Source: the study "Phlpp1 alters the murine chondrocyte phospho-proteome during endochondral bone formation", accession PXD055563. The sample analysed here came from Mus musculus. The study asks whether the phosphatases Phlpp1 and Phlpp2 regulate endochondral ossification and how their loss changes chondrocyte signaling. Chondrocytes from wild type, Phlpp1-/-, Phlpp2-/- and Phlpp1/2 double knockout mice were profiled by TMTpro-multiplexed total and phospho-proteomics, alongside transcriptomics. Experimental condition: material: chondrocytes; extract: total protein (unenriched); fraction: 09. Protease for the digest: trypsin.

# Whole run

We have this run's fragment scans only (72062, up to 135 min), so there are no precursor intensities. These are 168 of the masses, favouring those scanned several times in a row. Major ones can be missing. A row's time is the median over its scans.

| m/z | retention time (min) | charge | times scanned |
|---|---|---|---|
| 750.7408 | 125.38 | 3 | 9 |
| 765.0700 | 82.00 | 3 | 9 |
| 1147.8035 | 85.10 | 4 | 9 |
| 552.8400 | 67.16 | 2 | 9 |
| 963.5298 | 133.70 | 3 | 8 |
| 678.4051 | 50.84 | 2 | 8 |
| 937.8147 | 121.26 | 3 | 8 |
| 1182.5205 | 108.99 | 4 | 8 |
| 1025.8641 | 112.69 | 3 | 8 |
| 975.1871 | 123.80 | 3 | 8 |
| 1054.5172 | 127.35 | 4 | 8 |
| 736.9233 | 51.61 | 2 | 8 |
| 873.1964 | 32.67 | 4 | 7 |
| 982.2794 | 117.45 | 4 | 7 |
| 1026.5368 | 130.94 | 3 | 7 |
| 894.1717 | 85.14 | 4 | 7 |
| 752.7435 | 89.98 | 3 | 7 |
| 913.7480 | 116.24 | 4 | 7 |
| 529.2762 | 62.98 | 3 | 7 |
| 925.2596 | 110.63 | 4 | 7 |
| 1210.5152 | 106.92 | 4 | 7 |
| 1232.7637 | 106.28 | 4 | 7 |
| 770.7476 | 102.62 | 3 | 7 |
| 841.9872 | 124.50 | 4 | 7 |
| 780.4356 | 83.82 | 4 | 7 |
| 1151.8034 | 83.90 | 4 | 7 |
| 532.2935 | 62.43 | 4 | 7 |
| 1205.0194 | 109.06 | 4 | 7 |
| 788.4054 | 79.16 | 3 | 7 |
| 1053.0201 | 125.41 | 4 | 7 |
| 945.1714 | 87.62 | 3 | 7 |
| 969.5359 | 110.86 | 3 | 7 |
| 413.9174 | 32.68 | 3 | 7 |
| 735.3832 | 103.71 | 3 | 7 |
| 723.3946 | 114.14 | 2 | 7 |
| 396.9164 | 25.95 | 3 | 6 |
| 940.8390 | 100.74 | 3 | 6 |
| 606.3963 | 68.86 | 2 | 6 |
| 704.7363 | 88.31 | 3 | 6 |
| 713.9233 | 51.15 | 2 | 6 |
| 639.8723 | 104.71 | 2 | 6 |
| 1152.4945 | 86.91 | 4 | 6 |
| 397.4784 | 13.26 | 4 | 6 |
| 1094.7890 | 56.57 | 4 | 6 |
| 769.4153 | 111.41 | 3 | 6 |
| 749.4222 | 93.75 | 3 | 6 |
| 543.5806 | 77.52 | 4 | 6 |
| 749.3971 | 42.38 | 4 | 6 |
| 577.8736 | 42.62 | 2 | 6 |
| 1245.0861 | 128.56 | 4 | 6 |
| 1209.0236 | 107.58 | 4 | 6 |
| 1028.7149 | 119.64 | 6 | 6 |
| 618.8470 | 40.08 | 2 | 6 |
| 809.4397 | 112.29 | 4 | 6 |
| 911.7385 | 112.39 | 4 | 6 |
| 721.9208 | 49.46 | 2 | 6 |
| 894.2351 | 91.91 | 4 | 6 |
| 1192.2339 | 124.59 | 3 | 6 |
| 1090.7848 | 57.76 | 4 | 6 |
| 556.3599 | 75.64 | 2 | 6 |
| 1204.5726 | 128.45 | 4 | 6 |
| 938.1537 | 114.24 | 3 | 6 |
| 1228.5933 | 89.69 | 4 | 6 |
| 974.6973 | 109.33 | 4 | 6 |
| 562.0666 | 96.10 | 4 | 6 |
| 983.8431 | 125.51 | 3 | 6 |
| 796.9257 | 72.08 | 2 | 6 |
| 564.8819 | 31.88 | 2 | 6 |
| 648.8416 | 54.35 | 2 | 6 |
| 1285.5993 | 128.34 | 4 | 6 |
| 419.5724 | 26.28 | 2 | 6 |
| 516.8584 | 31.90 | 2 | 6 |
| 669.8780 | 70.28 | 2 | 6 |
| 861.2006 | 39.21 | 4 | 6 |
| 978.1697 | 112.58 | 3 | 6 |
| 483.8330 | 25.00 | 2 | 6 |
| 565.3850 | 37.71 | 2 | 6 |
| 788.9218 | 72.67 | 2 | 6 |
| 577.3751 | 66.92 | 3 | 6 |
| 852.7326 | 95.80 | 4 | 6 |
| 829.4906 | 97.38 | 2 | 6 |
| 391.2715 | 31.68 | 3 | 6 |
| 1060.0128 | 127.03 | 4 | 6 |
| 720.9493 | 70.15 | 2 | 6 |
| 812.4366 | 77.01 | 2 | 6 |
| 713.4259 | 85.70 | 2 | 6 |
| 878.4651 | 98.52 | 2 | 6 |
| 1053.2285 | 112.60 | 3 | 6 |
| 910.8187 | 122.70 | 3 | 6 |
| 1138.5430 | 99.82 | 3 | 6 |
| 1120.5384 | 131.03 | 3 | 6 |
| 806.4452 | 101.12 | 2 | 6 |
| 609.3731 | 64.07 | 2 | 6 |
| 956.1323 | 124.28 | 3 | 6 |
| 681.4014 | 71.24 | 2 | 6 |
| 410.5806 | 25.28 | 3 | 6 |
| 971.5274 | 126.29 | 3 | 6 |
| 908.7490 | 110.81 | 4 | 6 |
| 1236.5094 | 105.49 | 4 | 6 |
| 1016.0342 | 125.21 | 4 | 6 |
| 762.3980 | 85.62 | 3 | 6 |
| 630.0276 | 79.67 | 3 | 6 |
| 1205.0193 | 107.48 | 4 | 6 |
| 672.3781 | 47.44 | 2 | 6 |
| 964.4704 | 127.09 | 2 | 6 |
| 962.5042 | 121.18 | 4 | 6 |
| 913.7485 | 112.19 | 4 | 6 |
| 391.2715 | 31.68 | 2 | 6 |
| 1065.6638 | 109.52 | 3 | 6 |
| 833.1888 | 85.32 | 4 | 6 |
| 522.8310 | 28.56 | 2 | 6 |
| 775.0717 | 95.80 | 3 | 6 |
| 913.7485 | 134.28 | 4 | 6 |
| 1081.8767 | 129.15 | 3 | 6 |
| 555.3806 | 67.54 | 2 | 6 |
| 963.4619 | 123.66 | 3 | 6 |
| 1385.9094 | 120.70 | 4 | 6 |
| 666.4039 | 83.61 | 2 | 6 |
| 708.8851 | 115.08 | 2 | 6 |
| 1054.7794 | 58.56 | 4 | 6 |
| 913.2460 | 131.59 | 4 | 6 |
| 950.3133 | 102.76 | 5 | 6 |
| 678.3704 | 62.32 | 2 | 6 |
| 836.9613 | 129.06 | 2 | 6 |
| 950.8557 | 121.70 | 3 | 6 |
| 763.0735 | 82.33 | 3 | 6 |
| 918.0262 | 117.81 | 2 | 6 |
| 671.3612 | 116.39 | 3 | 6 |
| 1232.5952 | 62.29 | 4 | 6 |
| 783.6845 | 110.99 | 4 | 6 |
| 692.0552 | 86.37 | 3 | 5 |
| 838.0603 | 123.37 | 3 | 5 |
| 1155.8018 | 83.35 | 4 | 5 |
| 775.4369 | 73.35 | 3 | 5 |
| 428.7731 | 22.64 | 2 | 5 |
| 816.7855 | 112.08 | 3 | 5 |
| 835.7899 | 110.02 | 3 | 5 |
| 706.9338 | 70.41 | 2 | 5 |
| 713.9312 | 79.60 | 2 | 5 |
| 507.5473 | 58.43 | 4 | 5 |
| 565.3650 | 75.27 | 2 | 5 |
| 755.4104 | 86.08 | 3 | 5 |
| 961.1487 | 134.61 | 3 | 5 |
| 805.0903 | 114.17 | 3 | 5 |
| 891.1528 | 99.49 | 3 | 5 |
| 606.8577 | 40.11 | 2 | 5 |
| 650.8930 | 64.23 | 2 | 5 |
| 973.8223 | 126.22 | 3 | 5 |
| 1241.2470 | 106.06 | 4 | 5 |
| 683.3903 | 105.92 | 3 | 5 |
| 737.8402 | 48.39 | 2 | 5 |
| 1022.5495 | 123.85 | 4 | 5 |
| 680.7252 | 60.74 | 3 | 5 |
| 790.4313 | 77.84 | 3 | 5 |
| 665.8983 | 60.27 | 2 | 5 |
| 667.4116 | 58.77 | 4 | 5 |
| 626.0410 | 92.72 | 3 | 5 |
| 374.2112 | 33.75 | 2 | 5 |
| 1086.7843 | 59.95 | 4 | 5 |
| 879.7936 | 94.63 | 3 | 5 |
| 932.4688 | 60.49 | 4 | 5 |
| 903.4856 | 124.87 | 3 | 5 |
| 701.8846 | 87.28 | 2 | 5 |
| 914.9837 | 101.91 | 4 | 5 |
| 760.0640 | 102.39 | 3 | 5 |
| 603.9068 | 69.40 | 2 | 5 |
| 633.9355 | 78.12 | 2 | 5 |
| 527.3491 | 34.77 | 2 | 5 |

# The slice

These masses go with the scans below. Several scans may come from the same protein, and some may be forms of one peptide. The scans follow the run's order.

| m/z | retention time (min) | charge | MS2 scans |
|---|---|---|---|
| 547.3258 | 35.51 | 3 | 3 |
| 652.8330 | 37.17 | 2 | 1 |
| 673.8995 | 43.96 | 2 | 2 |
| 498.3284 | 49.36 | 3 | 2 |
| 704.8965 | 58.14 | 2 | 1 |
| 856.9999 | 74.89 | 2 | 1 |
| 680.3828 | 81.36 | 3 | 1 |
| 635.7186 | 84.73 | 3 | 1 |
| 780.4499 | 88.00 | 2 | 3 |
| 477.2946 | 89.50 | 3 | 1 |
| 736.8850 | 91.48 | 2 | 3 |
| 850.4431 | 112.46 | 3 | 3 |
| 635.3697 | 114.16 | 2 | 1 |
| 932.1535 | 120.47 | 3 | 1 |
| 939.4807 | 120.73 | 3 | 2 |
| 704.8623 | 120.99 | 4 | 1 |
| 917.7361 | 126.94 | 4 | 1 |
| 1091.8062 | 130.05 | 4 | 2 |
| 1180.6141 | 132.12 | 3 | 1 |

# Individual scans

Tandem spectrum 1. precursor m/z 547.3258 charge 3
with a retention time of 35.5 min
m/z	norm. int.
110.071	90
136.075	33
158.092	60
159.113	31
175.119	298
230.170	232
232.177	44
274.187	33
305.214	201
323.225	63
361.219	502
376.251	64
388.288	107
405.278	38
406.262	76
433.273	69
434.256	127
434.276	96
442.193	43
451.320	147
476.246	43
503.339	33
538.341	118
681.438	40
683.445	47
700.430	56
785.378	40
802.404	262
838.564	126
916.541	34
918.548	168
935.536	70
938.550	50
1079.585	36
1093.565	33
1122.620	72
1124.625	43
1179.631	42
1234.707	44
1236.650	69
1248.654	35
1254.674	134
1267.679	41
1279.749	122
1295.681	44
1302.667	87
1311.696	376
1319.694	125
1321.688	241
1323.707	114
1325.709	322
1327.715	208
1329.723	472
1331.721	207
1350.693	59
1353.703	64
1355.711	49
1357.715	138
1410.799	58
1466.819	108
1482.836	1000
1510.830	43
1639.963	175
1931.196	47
Putative peptide: [+304.2071]-TK[+304.2071]PTQN[+0.9840]SVR 0.99
Fragment ions: 158.092 -> y(1)-NH3; 175.119 -> y(1); 274.187 -> y(2); 305.214 -> cleaved tag; 361.219 -> y(3); 406.262 -> b(1); 476.246 -> y(4); 785.378 -> y(7)-NH3; 802.404 -> y(7); 838.564 -> b(2); 1234.707 -> y(8); 1279.749 -> b(6); 1639.963 -> p

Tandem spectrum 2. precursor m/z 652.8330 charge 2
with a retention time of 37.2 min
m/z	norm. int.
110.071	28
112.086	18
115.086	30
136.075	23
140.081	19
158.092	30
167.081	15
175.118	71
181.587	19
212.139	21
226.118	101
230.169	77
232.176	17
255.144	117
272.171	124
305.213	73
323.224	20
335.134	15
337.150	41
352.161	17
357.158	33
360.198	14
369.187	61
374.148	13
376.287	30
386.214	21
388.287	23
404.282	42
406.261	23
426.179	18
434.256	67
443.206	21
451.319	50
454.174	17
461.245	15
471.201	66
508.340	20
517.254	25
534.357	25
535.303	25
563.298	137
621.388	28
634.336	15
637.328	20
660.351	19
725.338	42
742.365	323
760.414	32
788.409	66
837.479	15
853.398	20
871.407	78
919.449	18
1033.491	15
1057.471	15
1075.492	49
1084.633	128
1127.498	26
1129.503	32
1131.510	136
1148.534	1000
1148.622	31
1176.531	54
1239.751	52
Putative peptide: [+304.2071]-EEPQMNPR 0.99
Fragment ions: 112.086 -> Imm-R-NH3; 158.092 -> y(1)-NH3; 175.118 -> y(1); 255.144 -> y(2)-NH3; 272.171 -> y(2); 305.213 -> cleaved tag; 357.158 -> PQM internal; 369.187 -> y(3)-NH3; 374.148 -> QMN internal; 386.214 -> y(3); 406.261 -> a(1); 434.256 -> b(1); 471.201 -> PQMN internal; 517.254 -> y(4); 535.303 -> a(2); 563.298 -> b(2); 660.351 -> b(3); 725.338 -> y(6)-NH3; 742.365 -> y(6); 760.414 -> a(4); 788.409 -> b(4); 853.398 -> y(7)-H2O; 871.407 -> y(7); 919.449 -> b(5); 1033.491 -> b(6)

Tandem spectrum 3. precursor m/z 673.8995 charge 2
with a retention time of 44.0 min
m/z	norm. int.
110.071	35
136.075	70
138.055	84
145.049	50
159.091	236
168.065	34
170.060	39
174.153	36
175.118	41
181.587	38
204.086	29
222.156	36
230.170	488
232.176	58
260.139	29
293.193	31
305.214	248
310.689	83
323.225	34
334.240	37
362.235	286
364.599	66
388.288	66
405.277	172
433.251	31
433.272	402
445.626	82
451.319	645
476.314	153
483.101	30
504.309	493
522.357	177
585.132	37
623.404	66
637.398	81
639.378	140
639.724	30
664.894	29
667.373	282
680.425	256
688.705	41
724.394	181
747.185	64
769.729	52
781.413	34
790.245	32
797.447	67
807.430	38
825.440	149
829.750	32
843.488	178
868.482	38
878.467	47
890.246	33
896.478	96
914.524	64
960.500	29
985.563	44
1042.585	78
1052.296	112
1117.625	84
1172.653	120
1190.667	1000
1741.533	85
Putative peptide: [+304.2071]-GAAYGTAK[+304.2071] 0.99
Fragment ions: 136.075 -> Imm-Y; 305.214 -> cleaved tag; 334.240 -> a(1); 362.235 -> b(1); 405.277 -> a(2); 433.272 -> b(2); 451.319 -> y(1); 476.314 -> a(3); 504.309 -> b(3); 522.357 -> y(2); 623.404 -> y(3); 639.378 -> a(4); 664.894 -> p-H2O++; 667.373 -> b(4); 680.425 -> y(4); 724.394 -> b(5); 797.447 -> a(6); 807.430 -> b(6)-H2O; 825.440 -> b(6); 843.488 -> y(5); 868.482 -> a(7); 878.467 -> b(7)-H2O; 896.478 -> b(7); 914.524 -> y(6); 985.563 -> y(7)

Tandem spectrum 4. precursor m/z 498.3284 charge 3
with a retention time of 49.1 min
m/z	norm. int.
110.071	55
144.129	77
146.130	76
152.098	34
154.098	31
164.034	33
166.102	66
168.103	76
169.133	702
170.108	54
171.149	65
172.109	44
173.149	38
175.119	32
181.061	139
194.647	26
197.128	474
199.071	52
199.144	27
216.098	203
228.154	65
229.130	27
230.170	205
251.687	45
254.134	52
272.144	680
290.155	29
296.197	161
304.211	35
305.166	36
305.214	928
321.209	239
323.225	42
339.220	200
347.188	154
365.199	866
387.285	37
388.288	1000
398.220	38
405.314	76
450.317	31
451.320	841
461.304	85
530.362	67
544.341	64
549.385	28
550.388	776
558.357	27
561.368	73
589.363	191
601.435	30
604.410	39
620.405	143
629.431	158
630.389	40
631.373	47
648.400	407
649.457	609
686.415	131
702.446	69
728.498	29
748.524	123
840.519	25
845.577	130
Putative peptide: SQK[+304.2071]PVVVK[+304.2071] 0.99
Fragment ions: 199.071 -> b(2)-NH3; 216.098 -> b(2); 296.197 -> PVV internal; 305.214 -> cleaved tag; 451.320 -> y(1); 550.388 -> y(2); 620.405 -> a(3); 629.431 -> K[+304.2071]PV internal; 630.389 -> b(3)-H2O; 631.373 -> b(3)-NH3; 648.400 -> b(3); 649.457 -> y(3); 728.498 -> K[+304.2071]PVV internal; 748.524 -> y(4); 845.577 -> y(5)

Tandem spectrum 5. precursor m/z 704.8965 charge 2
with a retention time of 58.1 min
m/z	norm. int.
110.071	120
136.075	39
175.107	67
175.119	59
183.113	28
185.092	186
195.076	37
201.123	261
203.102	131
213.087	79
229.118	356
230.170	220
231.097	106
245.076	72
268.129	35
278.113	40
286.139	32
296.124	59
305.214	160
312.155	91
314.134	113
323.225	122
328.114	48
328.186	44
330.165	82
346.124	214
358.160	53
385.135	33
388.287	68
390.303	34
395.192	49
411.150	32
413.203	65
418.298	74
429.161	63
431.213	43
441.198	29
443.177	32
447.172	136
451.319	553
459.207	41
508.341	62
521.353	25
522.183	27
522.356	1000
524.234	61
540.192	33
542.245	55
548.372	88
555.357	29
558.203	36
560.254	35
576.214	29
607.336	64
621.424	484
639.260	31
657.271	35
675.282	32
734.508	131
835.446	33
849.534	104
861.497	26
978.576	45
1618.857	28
Putative peptide: VETTEDLVAK[+304.2071] 0.99
Fragment ions: 175.107 -> TT-CO internal; 185.092 -> TT-H2O internal; 201.123 -> a(2); 203.102 -> TT internal; 213.087 -> ET-H2O internal; 229.118 -> b(2); 231.097 -> ET internal; 245.076 -> ED internal; 305.214 -> cleaved tag; 312.155 -> b(3)-H2O; 328.114 -> TED-H2O internal; 328.186 -> DLV internal; 330.165 -> b(3); 346.124 -> TED internal; 358.160 -> EDL internal; 413.203 -> b(4)-H2O; 431.213 -> b(4); 447.172 -> TTED internal; 451.319 -> y(1); 459.207 -> TEDL internal; 522.356 -> y(2); 542.245 -> b(5)-H2O; 560.254 -> b(5); 621.424 -> y(3); 657.271 -> b(6)-H2O; 675.282 -> b(6); 734.508 -> y(4); 849.534 -> y(5); 978.576 -> y(6)

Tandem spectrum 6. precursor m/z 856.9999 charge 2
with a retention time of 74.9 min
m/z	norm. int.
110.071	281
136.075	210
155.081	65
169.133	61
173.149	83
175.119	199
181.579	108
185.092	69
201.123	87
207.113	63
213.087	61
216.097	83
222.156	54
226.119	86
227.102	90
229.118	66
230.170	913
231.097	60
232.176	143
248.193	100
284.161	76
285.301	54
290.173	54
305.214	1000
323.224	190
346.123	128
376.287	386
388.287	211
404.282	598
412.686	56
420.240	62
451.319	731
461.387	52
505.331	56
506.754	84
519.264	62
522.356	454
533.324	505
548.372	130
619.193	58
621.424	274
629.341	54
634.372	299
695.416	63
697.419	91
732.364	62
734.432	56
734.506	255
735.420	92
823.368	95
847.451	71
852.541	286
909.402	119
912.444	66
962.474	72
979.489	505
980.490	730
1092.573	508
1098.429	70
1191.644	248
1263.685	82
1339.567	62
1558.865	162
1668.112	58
Relative to scan 5, the neutral mass is about 304.21 Da heavier. Shared peaks include scan 5's y(1), y(2), y(3) and y(4). Moved by the same mass: that scan's b(2) to 533.324, b(3) to 634.372, b(4) to 735.420, b(6) to 979.489.
Putative peptide: [+304.2071]-VETTEDLVAK[+304.2071] 0.99
Fragment ions: 201.123 -> DL-CO internal; 213.087 -> ET-H2O internal; 229.118 -> DL internal; 231.097 -> ET internal; 305.214 -> cleaved tag; 346.123 -> TED internal; 376.287 -> a(1); 404.282 -> b(1); 451.319 -> y(1); 505.331 -> a(2); 522.356 -> y(2); 533.324 -> b(2); 621.424 -> y(3); 634.372 -> b(3); 734.506 -> y(4); 735.420 -> b(4); 979.489 -> b(6); 1092.573 -> b(7); 1191.644 -> b(8)

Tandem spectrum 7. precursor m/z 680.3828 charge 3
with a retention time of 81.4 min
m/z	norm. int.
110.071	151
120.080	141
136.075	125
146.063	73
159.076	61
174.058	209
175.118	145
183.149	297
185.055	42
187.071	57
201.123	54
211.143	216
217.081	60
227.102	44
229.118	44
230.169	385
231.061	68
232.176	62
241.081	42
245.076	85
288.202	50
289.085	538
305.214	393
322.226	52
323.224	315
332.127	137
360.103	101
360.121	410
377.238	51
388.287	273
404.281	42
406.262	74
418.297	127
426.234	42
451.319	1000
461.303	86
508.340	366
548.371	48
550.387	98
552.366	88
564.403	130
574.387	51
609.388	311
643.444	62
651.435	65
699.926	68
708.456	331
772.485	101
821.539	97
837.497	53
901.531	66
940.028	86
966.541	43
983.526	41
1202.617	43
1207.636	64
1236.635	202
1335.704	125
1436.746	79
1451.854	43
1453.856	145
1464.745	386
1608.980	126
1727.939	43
Putative peptide: [+42.0106]-MDAAPIK[+304.2071]EEGSLK[+304.2071] 0.99
Fragment ions: 146.063 -> a(1); 174.058 -> b(1); 289.085 -> b(2); 305.214 -> cleaved tag; 332.127 -> a(3); 360.121 -> b(3); 451.319 -> y(1); 564.403 -> y(2); 643.444 -> PIK[+304.2071] internal; 651.435 -> y(3); 699.926 -> y(7)++; 708.456 -> y(4); 772.485 -> PIK[+304.2071]E internal; 837.497 -> y(5); 901.531 -> PIK[+304.2071]EE internal; 966.541 -> y(6); 1608.980 -> y(9)

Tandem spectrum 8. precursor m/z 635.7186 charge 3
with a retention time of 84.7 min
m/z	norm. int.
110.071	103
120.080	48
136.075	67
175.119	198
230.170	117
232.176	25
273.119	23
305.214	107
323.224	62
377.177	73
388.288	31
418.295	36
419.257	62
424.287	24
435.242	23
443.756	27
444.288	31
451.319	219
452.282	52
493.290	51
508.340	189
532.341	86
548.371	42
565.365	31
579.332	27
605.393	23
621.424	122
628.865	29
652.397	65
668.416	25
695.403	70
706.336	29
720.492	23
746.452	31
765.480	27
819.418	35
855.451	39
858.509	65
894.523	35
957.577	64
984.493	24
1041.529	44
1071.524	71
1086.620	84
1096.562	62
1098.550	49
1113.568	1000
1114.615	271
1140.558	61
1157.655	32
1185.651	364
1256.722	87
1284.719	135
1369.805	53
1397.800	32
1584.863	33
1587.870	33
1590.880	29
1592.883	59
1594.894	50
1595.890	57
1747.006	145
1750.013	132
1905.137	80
Putative peptide: [+304.2071]-RPEQAVEAVLGK[+304.2071] 0.99
Fragment ions: 305.214 -> cleaved tag; 435.242 -> b(5)-NH3++; 443.756 -> b(5)++; 451.319 -> y(1); 493.290 -> b(6)++; 508.340 -> y(2); 621.424 -> y(3); 720.492 -> y(4); 1086.620 -> a(7); 1114.615 -> b(7); 1157.655 -> a(8); 1185.651 -> b(8); 1256.722 -> a(9); 1284.719 -> b(9); 1369.805 -> a(10); 1397.800 -> b(10); 1905.137 -> p
Probably co-isolated: [+304.2071]-FLSLESDR [z=2] - 175.119 -> y(1); 377.177 -> y(3); 565.365 -> b(2); 652.397 -> b(3); 706.336 -> y(6); 765.480 -> b(4); 819.418 -> y(7); 894.523 -> b(5)

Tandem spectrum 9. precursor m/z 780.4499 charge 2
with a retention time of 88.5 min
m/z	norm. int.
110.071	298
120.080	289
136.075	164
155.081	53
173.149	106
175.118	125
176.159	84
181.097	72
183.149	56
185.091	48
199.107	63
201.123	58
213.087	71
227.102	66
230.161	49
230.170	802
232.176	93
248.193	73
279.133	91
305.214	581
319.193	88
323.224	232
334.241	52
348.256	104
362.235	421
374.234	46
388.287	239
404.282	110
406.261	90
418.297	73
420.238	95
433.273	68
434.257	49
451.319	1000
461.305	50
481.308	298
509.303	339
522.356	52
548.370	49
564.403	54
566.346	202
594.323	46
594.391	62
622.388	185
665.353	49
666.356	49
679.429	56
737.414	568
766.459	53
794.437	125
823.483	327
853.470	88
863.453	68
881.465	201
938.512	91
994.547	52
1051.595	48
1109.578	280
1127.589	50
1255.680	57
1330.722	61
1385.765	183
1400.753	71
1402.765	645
Putative peptide: [+304.2071]-GFLDGSLDK[+304.2071] 0.99
Fragment ions: 120.080 -> Imm-F; 201.123 -> SL internal; 305.214 -> cleaved tag; 334.241 -> a(1); 362.235 -> b(1); 451.319 -> y(1); 481.308 -> a(2); 509.303 -> b(2); 566.346 -> y(2); 594.391 -> a(3); 622.388 -> b(3); 679.429 -> y(3); 737.414 -> b(4); 766.459 -> y(4); 794.437 -> b(5); 823.483 -> y(5); 853.470 -> a(6); 863.453 -> b(6)-H2O; 881.465 -> b(6); 938.512 -> y(6); 994.547 -> b(7); 1051.595 -> y(7); 1109.578 -> b(8)

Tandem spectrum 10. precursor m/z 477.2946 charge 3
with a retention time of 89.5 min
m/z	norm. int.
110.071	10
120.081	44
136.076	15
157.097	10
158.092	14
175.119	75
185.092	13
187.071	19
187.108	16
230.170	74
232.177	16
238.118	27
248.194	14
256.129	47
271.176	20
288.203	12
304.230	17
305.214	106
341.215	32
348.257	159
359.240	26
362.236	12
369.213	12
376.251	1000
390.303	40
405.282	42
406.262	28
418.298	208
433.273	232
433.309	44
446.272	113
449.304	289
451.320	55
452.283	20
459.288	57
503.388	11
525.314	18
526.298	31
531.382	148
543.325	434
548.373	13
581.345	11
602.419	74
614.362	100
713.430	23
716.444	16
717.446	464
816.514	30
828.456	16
Putative peptide: [+304.2071]-LIADVAPSAIR 0.99
Fragment ions: 157.097 -> PS-CO internal; 158.092 -> y(1)-NH3; 175.119 -> y(1); 185.092 -> PS internal; 187.071 -> AD internal; 238.118 -> APS-H2O internal; 256.129 -> APS internal; 271.176 -> y(2)-NH3; 288.203 -> y(2); 305.214 -> cleaved tag; 359.240 -> y(3); 369.213 -> PSAI internal; 390.303 -> a(1); 418.298 -> b(1); 446.272 -> y(4); 503.388 -> a(2); 525.314 -> y(5)-H2O; 526.298 -> y(5)-NH3; 531.382 -> b(2); 543.325 -> y(5); 602.419 -> b(3); 614.362 -> y(6); 713.430 -> y(7); 717.446 -> b(4); 816.514 -> b(5); 828.456 -> y(8)

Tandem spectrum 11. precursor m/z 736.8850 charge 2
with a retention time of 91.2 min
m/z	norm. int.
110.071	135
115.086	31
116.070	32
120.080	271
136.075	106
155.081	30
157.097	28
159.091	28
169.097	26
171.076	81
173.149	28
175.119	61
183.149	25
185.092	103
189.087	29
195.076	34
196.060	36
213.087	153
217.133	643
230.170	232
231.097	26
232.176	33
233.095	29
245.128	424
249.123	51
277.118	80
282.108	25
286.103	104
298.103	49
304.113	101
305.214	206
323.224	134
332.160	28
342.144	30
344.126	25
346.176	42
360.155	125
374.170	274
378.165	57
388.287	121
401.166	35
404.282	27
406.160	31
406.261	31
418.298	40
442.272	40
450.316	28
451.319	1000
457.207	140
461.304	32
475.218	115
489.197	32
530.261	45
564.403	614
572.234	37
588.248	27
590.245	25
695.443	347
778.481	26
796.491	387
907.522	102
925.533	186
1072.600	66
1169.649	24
Putative peptide: TSDPFETMLK[+304.2071] 0.99
Fragment ions: 120.080 -> Imm-F; 171.076 -> b(2)-H2O; 185.092 -> DP-CO internal; 189.087 -> b(2); 213.087 -> DP internal; 217.133 -> PF-CO internal; 231.097 -> ET internal; 233.095 -> TM internal; 245.128 -> PF internal; 249.123 -> FE-CO internal; 277.118 -> FE internal; 286.103 -> b(3)-H2O; 304.113 -> b(3); 305.214 -> cleaved tag; 346.176 -> TML internal; 360.155 -> DPF internal; 374.170 -> PFE internal; 378.165 -> FET internal; 401.166 -> b(4); 451.319 -> y(1); 475.218 -> PFET internal; 489.197 -> DPFE internal; 564.403 -> y(2); 695.443 -> y(3); 778.481 -> y(4)-H2O; 796.491 -> y(4); 907.522 -> y(5)-H2O; 925.533 -> y(5); 1072.600 -> y(6); 1169.649 -> y(7)

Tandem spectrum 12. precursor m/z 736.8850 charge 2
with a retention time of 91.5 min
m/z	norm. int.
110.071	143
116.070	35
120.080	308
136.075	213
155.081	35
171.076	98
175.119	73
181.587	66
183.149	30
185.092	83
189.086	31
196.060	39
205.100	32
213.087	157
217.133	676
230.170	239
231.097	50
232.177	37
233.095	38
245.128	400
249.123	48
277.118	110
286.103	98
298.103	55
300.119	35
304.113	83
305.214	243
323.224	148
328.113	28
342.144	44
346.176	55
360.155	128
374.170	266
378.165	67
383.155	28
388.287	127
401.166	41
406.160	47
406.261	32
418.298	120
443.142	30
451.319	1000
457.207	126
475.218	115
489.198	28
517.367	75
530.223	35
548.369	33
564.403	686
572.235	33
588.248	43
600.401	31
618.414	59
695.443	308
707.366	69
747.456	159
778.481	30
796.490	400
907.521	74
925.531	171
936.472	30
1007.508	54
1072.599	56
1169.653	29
Same precursor as scan 11 and at about the same time. Shared peaks include that scan's b(4), y(1), y(2), y(3), y(4), y(5), y(6) and y(7).
Putative peptide: TSDPFETMLK[+304.2071] 0.99
Fragment ions: 120.080 -> Imm-F; 171.076 -> b(2)-H2O; 185.092 -> DP-CO internal; 189.086 -> b(2); 205.100 -> TM-CO internal; 213.087 -> DP internal; 217.133 -> PF-CO internal; 231.097 -> ET internal; 233.095 -> TM internal; 245.128 -> PF internal; 249.123 -> FE-CO internal; 277.118 -> FE internal; 286.103 -> b(3)-H2O; 300.119 -> SDP internal; 304.113 -> b(3); 305.214 -> cleaved tag; 346.176 -> TML internal; 360.155 -> DPF internal; 374.170 -> PFE internal; 378.165 -> FET internal; 383.155 -> b(4)-H2O; 401.166 -> b(4); 451.319 -> y(1); 475.218 -> PFET internal; 489.198 -> DPFE internal; 530.223 -> b(5)-H2O; 564.403 -> y(2); 695.443 -> y(3); 778.481 -> y(4)-H2O; 796.490 -> y(4); 907.521 -> y(5)-H2O; 925.531 -> y(5); 1072.599 -> y(6); 1169.653 -> y(7)

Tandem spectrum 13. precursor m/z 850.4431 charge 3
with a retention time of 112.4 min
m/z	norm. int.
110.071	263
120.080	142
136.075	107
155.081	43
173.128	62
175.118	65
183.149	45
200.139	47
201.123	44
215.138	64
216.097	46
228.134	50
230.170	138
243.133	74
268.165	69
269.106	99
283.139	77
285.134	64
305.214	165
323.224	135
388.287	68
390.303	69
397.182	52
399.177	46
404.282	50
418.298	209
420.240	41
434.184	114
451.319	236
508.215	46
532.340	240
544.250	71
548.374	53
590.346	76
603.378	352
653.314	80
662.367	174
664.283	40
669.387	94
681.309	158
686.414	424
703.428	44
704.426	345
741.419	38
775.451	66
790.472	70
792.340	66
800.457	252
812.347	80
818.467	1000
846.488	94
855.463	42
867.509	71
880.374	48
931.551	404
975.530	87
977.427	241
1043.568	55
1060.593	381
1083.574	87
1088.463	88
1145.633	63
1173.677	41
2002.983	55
Putative peptide: [+304.2071]-LNATNIELATVQPGQNFHMF 0.99
Fragment ions: 110.071 -> Imm-H; 120.080 -> Imm-F; 155.081 -> PG internal; 173.128 -> TV-CO internal; 200.139 -> NI-CO internal; 201.123 -> TV internal; 215.138 -> IE-CO internal; 216.097 -> TN internal; 228.134 -> NI internal; 243.133 -> IE internal; 269.106 -> HM internal; 283.139 -> QPG internal; 285.134 -> FH internal; 305.214 -> cleaved tag; 390.303 -> a(1); 397.182 -> PGQN internal; 399.177 -> NFH internal; 418.298 -> b(1); 434.184 -> y(3); 532.340 -> b(2); 544.250 -> PGQNF internal; 603.378 -> b(3); 681.309 -> PGQNFH internal; 686.414 -> b(4)-H2O; 704.426 -> b(4); 790.472 -> a(5); 800.457 -> b(5)-H2O; 818.467 -> b(5); 880.374 -> y(7); 931.551 -> b(6); 977.427 -> y(8); 1043.568 -> b(7)-NH3; 1060.593 -> b(7); 1088.463 -> y(9)-NH3; 1173.677 -> b(8)

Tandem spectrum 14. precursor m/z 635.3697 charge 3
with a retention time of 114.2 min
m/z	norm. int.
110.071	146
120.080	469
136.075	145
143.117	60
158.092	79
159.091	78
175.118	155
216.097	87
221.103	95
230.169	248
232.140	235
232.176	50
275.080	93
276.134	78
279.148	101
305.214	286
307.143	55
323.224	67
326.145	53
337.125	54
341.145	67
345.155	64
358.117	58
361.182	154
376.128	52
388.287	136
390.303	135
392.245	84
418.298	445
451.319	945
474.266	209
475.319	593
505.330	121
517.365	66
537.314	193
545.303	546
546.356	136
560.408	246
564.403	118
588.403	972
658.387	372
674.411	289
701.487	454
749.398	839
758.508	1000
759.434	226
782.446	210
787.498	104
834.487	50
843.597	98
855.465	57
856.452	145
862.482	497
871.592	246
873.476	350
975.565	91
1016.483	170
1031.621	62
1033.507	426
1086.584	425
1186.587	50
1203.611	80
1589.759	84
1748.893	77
Putative peptide: [+304.2071]-LGILGLC[+57.0215]NTLAIEGR 0.99
Fragment ions: 158.092 -> y(1)-NH3; 175.118 -> y(1); 216.097 -> NT internal; 232.140 -> y(2); 275.080 -> C[+57.0215]N internal; 305.214 -> cleaved tag; 358.117 -> C[+57.0215]NT-H2O internal; 361.182 -> y(3); 376.128 -> C[+57.0215]NT internal; 390.303 -> a(1); 418.298 -> b(1); 474.266 -> y(4); 475.319 -> b(2); 545.303 -> y(5); 560.408 -> a(3); 588.403 -> b(3); 658.387 -> y(6); 701.487 -> b(4); 758.508 -> b(5); 759.434 -> y(7); 843.597 -> a(6); 855.465 -> y(8)-H2O; 856.452 -> y(8)-NH3; 871.592 -> b(6); 873.476 -> y(8); 1016.483 -> y(9)-NH3; 1031.621 -> b(7); 1033.507 -> y(9); 1186.587 -> y(11)-NH3; 1203.611 -> y(11)

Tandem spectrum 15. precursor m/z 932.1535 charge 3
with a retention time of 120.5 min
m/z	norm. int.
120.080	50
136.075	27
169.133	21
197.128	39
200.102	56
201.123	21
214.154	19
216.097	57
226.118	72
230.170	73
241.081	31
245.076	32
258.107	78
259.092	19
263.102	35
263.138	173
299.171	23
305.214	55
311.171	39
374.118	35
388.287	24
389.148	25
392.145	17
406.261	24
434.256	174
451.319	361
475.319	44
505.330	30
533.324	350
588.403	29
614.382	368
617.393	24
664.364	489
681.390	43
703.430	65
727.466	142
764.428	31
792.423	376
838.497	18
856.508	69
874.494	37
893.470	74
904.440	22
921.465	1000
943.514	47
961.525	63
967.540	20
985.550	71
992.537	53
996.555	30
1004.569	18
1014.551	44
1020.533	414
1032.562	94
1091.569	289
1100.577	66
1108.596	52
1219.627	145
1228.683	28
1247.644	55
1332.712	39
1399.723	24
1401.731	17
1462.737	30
Putative peptide: [+304.2071]-EVMQEVAQLSQFDEELYK[+304.2071] 0.99
Fragment ions: 120.080 -> Imm-F; 136.075 -> Imm-Y; 200.102 -> AQ internal; 201.123 -> LS internal; 216.097 -> SQ internal; 241.081 -> EE-H2O internal; 245.076 -> DE internal; 258.107 -> QE internal; 259.092 -> EE internal; 263.102 -> FD internal; 299.171 -> VAQ internal; 305.214 -> cleaved tag; 374.118 -> DEE internal; 389.148 -> MQE internal; 392.145 -> FDE internal; 406.261 -> a(1); 434.256 -> b(1); 451.319 -> y(1); 505.330 -> a(2); 533.324 -> b(2); 614.382 -> y(2); 664.364 -> b(3); 727.466 -> y(3); 764.428 -> a(4); 792.423 -> b(4); 838.497 -> y(4)-H2O; 856.508 -> y(4); 893.470 -> a(5); 904.440 -> b(5)-NH3; 921.465 -> b(5); 967.540 -> y(5)-H2O; 985.550 -> y(5); 992.537 -> a(6); 1020.533 -> b(6); 1091.569 -> b(7); 1100.577 -> y(6); 1219.627 -> b(8); 1247.644 -> y(7); 1332.712 -> b(9); 1401.731 -> b(10)-H2O; 1462.737 -> y(9)

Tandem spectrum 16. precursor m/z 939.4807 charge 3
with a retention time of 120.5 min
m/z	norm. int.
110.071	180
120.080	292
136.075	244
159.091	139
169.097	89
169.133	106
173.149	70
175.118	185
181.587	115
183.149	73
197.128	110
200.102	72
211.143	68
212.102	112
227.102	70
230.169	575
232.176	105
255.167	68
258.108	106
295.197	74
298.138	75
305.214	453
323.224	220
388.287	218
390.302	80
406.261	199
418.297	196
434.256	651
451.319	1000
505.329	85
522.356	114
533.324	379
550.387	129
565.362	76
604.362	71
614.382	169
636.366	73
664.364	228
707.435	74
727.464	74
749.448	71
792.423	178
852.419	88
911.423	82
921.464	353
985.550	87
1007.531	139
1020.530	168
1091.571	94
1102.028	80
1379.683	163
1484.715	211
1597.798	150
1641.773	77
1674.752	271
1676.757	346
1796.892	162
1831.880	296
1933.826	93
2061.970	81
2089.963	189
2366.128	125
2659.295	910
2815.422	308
Against scan 15, this peptide measures about 21.98 Da heavier. Shared peaks include that scan's b(4), b(5), b(6), b(7), y(1), y(2), y(3) and y(5). Shifted by that mass: scan 15's y(9) to 1484.715.
Putative peptide: [+304.2071]-EVMQEVAQLSQFDEELYK[+304.2071] with a sodium ion in place of a proton (+21.982 Da); the site is not settled 0.90
Fragment ions: 120.080 -> Imm-F; 136.075 -> Imm-Y; 200.102 -> AQ internal; 258.108 -> QE internal; 305.214 -> cleaved tag; 406.261 -> a(1); 434.256 -> b(1); 451.319 -> y(1); 505.329 -> a(2); 533.324 -> b(2); 614.382 -> y(2); 636.366 -> a(3); 664.364 -> b(3); 727.464 -> y(3); 792.423 -> b(4); 921.464 -> b(5); 985.550 -> y(5); 1020.530 -> b(6); 1091.571 -> b(7); 1379.683 -> y(8)-H2O; 1484.715 -> y(9); 1597.798 -> y(10); 1796.892 -> y(12); 1831.880 -> b(13); 2061.970 -> a(15); 2089.963 -> b(15); 2366.128 -> b(17)

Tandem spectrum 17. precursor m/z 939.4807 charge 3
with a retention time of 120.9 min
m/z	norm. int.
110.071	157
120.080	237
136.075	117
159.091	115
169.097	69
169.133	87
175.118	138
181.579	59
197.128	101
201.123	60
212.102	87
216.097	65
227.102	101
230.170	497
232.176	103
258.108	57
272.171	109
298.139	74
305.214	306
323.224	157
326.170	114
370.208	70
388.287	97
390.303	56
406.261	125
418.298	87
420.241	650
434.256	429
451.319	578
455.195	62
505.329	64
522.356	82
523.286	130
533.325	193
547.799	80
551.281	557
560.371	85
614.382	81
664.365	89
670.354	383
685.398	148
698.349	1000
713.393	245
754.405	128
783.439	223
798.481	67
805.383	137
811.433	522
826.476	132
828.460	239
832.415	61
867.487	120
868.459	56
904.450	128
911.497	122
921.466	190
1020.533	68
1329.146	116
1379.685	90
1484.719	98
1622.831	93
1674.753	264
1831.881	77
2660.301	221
The same precursor as scan 16 and at about the same time. Shared peaks include scan 16's b(2), b(3), b(5), b(6), b(13), y(1), y(2) and y(9).
Putative peptide: [+304.2071]-EVMQEVAQLSQFDEELYK[+304.2071] and a sodium ion in place of a proton (+21.982 Da), position not fixed by the fragments 0.90
Fragment ions: 120.080 -> Imm-F; 136.075 -> Imm-Y; 305.214 -> cleaved tag; 406.261 -> a(1); 420.241 -> y(4)-NH3++; 434.256 -> b(1); 451.319 -> y(1); 505.329 -> a(2); 533.325 -> b(2); 614.382 -> y(2); 664.365 -> b(3); 921.466 -> b(5); 1020.533 -> b(6); 1379.685 -> y(8)-H2O; 1484.719 -> y(9); 1831.881 -> b(13)

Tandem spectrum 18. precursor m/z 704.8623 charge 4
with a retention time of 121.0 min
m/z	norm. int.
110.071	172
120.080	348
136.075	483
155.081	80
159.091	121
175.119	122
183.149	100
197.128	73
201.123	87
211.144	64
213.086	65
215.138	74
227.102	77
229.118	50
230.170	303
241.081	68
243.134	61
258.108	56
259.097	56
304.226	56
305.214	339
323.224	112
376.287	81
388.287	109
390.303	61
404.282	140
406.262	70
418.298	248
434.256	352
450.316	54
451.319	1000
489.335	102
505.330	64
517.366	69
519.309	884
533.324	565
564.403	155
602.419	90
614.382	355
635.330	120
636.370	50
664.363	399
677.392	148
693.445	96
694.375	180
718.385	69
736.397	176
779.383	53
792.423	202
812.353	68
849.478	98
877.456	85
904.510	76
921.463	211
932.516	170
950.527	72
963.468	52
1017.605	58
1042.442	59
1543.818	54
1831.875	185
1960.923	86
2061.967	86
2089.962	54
Same neutral mass as scan 16, at another charge and at about the same time. Shared peaks include that scan's b(2), b(3), b(4), b(5), b(13), b(15), y(1) and y(2).
Putative peptide: [+304.2071]-EVMQEVAQLSQFDEELYK[+304.2071] and a sodium ion in place of a proton (+21.982 Da), position not fixed by the fragments 0.90
Fragment ions: 120.080 -> Imm-F; 136.075 -> Imm-Y; 201.123 -> LS internal; 215.138 -> EL-CO internal; 229.118 -> EV internal; 243.134 -> EL internal; 258.108 -> QE internal; 305.214 -> cleaved tag; 406.262 -> a(1); 434.256 -> b(1); 451.319 -> y(1); 505.330 -> a(2); 533.324 -> b(2); 614.382 -> y(2); 636.370 -> a(3); 664.363 -> b(3); 792.423 -> b(4); 921.463 -> b(5); 1831.875 -> b(13); 1960.923 -> b(14); 2061.967 -> a(15); 2089.962 -> b(15)

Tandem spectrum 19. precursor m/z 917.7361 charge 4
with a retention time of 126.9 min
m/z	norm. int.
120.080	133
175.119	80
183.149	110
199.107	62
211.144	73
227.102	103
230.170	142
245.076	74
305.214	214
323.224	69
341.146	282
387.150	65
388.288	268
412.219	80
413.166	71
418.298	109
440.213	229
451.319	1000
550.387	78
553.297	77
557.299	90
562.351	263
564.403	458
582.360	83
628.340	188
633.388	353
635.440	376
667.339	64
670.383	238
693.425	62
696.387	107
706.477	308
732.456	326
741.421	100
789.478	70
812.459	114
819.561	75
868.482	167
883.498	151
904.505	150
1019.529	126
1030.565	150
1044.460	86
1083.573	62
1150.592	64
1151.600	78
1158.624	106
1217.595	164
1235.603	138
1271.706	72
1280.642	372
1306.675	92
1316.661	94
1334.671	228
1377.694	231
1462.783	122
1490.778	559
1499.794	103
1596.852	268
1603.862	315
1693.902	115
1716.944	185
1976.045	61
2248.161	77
Putative peptide: K[+304.2071]EAVGDDESVPENVLNFDDLTADALAALK[+304.2071] 0.90
Fragment ions: 120.080 -> Imm-F; 305.214 -> cleaved tag; 341.146 -> PEN internal; 387.150 -> VGDD internal; 440.213 -> VPEN internal; 451.319 -> y(1); 553.297 -> PENVL internal; 562.351 -> b(2); 564.403 -> y(2); 633.388 -> b(3); 635.440 -> y(3); 667.339 -> PENVLN internal; 706.477 -> y(4); 732.456 -> b(4); 789.478 -> b(5); 819.561 -> y(5); 904.505 -> b(6); 1019.529 -> b(7); 1158.624 -> y(19)-H2O++; 1217.595 -> b(9)-H2O; 1235.603 -> b(9); 1306.675 -> a(10); 1316.661 -> b(10)-H2O; 1334.671 -> b(10)

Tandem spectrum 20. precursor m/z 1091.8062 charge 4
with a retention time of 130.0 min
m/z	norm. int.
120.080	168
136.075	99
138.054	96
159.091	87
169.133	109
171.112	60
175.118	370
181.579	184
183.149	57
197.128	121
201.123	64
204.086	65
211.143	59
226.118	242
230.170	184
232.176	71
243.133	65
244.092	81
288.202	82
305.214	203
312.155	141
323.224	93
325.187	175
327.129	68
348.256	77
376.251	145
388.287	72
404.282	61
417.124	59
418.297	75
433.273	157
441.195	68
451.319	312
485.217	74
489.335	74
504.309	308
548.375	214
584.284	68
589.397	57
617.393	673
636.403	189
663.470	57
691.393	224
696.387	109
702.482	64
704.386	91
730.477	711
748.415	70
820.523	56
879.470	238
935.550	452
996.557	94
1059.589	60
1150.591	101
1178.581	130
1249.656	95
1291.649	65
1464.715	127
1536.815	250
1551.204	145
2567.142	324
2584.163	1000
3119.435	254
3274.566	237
Putative peptide: [+304.2071]-QALIPVDEDGLEPQVC[+57.0215]VIELGGTVGDIESM[+15.9949]PFIEAFR 0.60 or another sequence or form 0.40
Fragment ions: 120.080 -> Imm-F; 175.118 -> y(1); 305.214 -> cleaved tag; 312.155 -> PVD internal; 325.187 -> PQV internal; 417.124 -> DEDG internal; 433.273 -> b(1); 441.195 -> PVDE internal; 485.217 -> PQVC[+57.0215] internal; 504.309 -> b(2); 584.284 -> PQVC[+57.0215]V internal; 589.397 -> a(3); 617.393 -> b(3); 702.482 -> a(4); 730.477 -> b(4); 879.470 -> y(7); 1178.581 -> y(10)-CH4SO

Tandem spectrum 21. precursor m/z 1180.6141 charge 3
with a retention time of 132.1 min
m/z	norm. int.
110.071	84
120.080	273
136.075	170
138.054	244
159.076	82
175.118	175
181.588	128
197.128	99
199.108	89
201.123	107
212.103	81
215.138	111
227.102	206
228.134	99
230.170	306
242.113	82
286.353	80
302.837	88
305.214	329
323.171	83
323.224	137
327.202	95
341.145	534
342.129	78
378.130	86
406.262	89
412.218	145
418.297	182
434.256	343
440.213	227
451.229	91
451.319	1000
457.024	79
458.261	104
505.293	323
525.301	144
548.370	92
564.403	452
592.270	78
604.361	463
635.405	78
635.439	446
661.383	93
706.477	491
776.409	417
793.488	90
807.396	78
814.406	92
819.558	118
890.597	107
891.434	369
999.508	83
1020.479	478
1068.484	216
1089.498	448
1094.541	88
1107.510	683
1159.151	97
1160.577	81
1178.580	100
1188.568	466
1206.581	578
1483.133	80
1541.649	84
Relative to scan 19, the neutral mass is about 128.09 Da lighter. Recurring here: scan 19's y(1), y(2), y(3), y(4) and y(5). Moved by the same mass: that scan's b(2) to 434.256 (b(1) here), b(3) to 505.293 (b(2) here), b(4) to 604.361 (b(3) here), b(5) to 661.383 (b(4) here), b(6) to 776.409 (b(5) here).
Putative peptide: [+304.2071]-EAVGDDESVPENVLNFDDLTADALAALK[+304.2071] 0.99
Fragment ions: 120.080 -> Imm-F; 197.128 -> VP internal; 199.108 -> PE-CO internal; 215.138 -> LT internal; 227.102 -> PE internal; 228.134 -> LN internal; 305.214 -> cleaved tag; 327.202 -> NVL internal; 341.145 -> PEN internal; 378.130 -> FDD internal; 406.262 -> a(1); 434.256 -> b(1); 440.213 -> VPEN internal; 451.319 -> y(1); 505.293 -> b(2); 564.403 -> y(2); 604.361 -> b(3); 635.439 -> y(3); 661.383 -> b(4); 706.477 -> y(4); 776.409 -> b(5); 819.558 -> y(5); 890.597 -> y(6); 891.434 -> b(6); 1020.479 -> b(7); 1089.498 -> b(8)-H2O; 1107.510 -> b(8); 1178.580 -> a(9); 1188.568 -> b(9)-H2O; 1206.581 -> b(9)

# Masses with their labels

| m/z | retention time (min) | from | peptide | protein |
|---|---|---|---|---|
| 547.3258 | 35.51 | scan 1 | [+304.2071]-TK[+304.2071]PTQN[+0.9840]SVR | Ctps1 (or a close relative) |
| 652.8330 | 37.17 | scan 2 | [+304.2071]-EEPQMNPR | Znhit6 |
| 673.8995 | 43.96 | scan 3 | [+304.2071]-GAAYGTAK[+304.2071] | Atp6v0c |
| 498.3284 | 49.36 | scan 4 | SQK[+304.2071]PVVVK[+304.2071] | Rpl28 |
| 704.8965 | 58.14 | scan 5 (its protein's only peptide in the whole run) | VETTEDLVAK[+304.2071] | Etfb (rests on one peptide) |
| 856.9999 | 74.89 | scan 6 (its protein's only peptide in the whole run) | [+304.2071]-VETTEDLVAK[+304.2071] | Etfb (rests on one peptide) |
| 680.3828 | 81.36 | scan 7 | [+42.0106]-MDAAPIK[+304.2071]EEGSLK[+304.2071] | Znhit6 |
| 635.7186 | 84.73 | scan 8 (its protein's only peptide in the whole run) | [+304.2071]-RPEQAVEAVLGK[+304.2071] | Llgl1 (rests on one peptide) |
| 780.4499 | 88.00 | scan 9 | [+304.2071]-GFLDGSLDK[+304.2071] | Cyp20a1 |
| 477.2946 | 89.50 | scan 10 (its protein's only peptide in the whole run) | [+304.2071]-LIADVAPSAIR | Fen1 (rests on one peptide) |
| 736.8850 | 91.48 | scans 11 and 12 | TSDPFETMLK[+304.2071] | Cyp20a1 |
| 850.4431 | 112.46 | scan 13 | [+304.2071]-LNATNIELATVQPGQNFHMF | Psma5 |
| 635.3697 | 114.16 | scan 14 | [+304.2071]-LGILGLC[+57.0215]NTLAIEGR | Hsd17b4 |
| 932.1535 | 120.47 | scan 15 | [+304.2071]-EVMQEVAQLSQFDEELYK[+304.2071] | Sars1 |
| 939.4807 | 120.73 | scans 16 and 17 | [+304.2071]-EVMQEVAQLSQFDEELYK[+304.2071] + a sodium ion in place of a proton (+21.982 Da) (site open) | Sars1 |
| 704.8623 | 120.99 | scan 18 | [+304.2071]-EVMQEVAQLSQFDEELYK[+304.2071] with a sodium ion in place of a proton (+21.982 Da) (unlocalised) | Sars1 |
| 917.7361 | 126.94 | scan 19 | K[+304.2071]EAVGDDESVPENVLNFDDLTADALAALK[+304.2071] | Sars1 |
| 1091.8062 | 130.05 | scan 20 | [+304.2071]-QALIPVDEDGLEPQVC[+57.0215]VIELGGTVGDIESM[+15.9949]PFIEAFR (uncertain) | Ctps1, if the peptide is right |
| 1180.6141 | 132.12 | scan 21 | [+304.2071]-EAVGDDESVPENVLNFDDLTADALAALK[+304.2071] | Sars1 |

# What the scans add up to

- Scans 2 and 7: 2 peptides of Box C/D snoRNA protein 1 (Znhit6, Q3UFB2). These scans cover residues 169-181 and 192-199 of its 460 residues.
- Scans 9, 11 and 12: 2 peptides of Cytochrome P450 20A1 (Cyp20a1, Q8BKE6). These scans cover residues 96-105 and 208-216 of its 462 residues.
- Scans 15, 16, 17, 18, 19 and 21: 3 peptides of Serine--tRNA ligase, cytoplasmic (Sars1, P26638). These scans cover residues 71-99 and 232-249 of its 512 residues.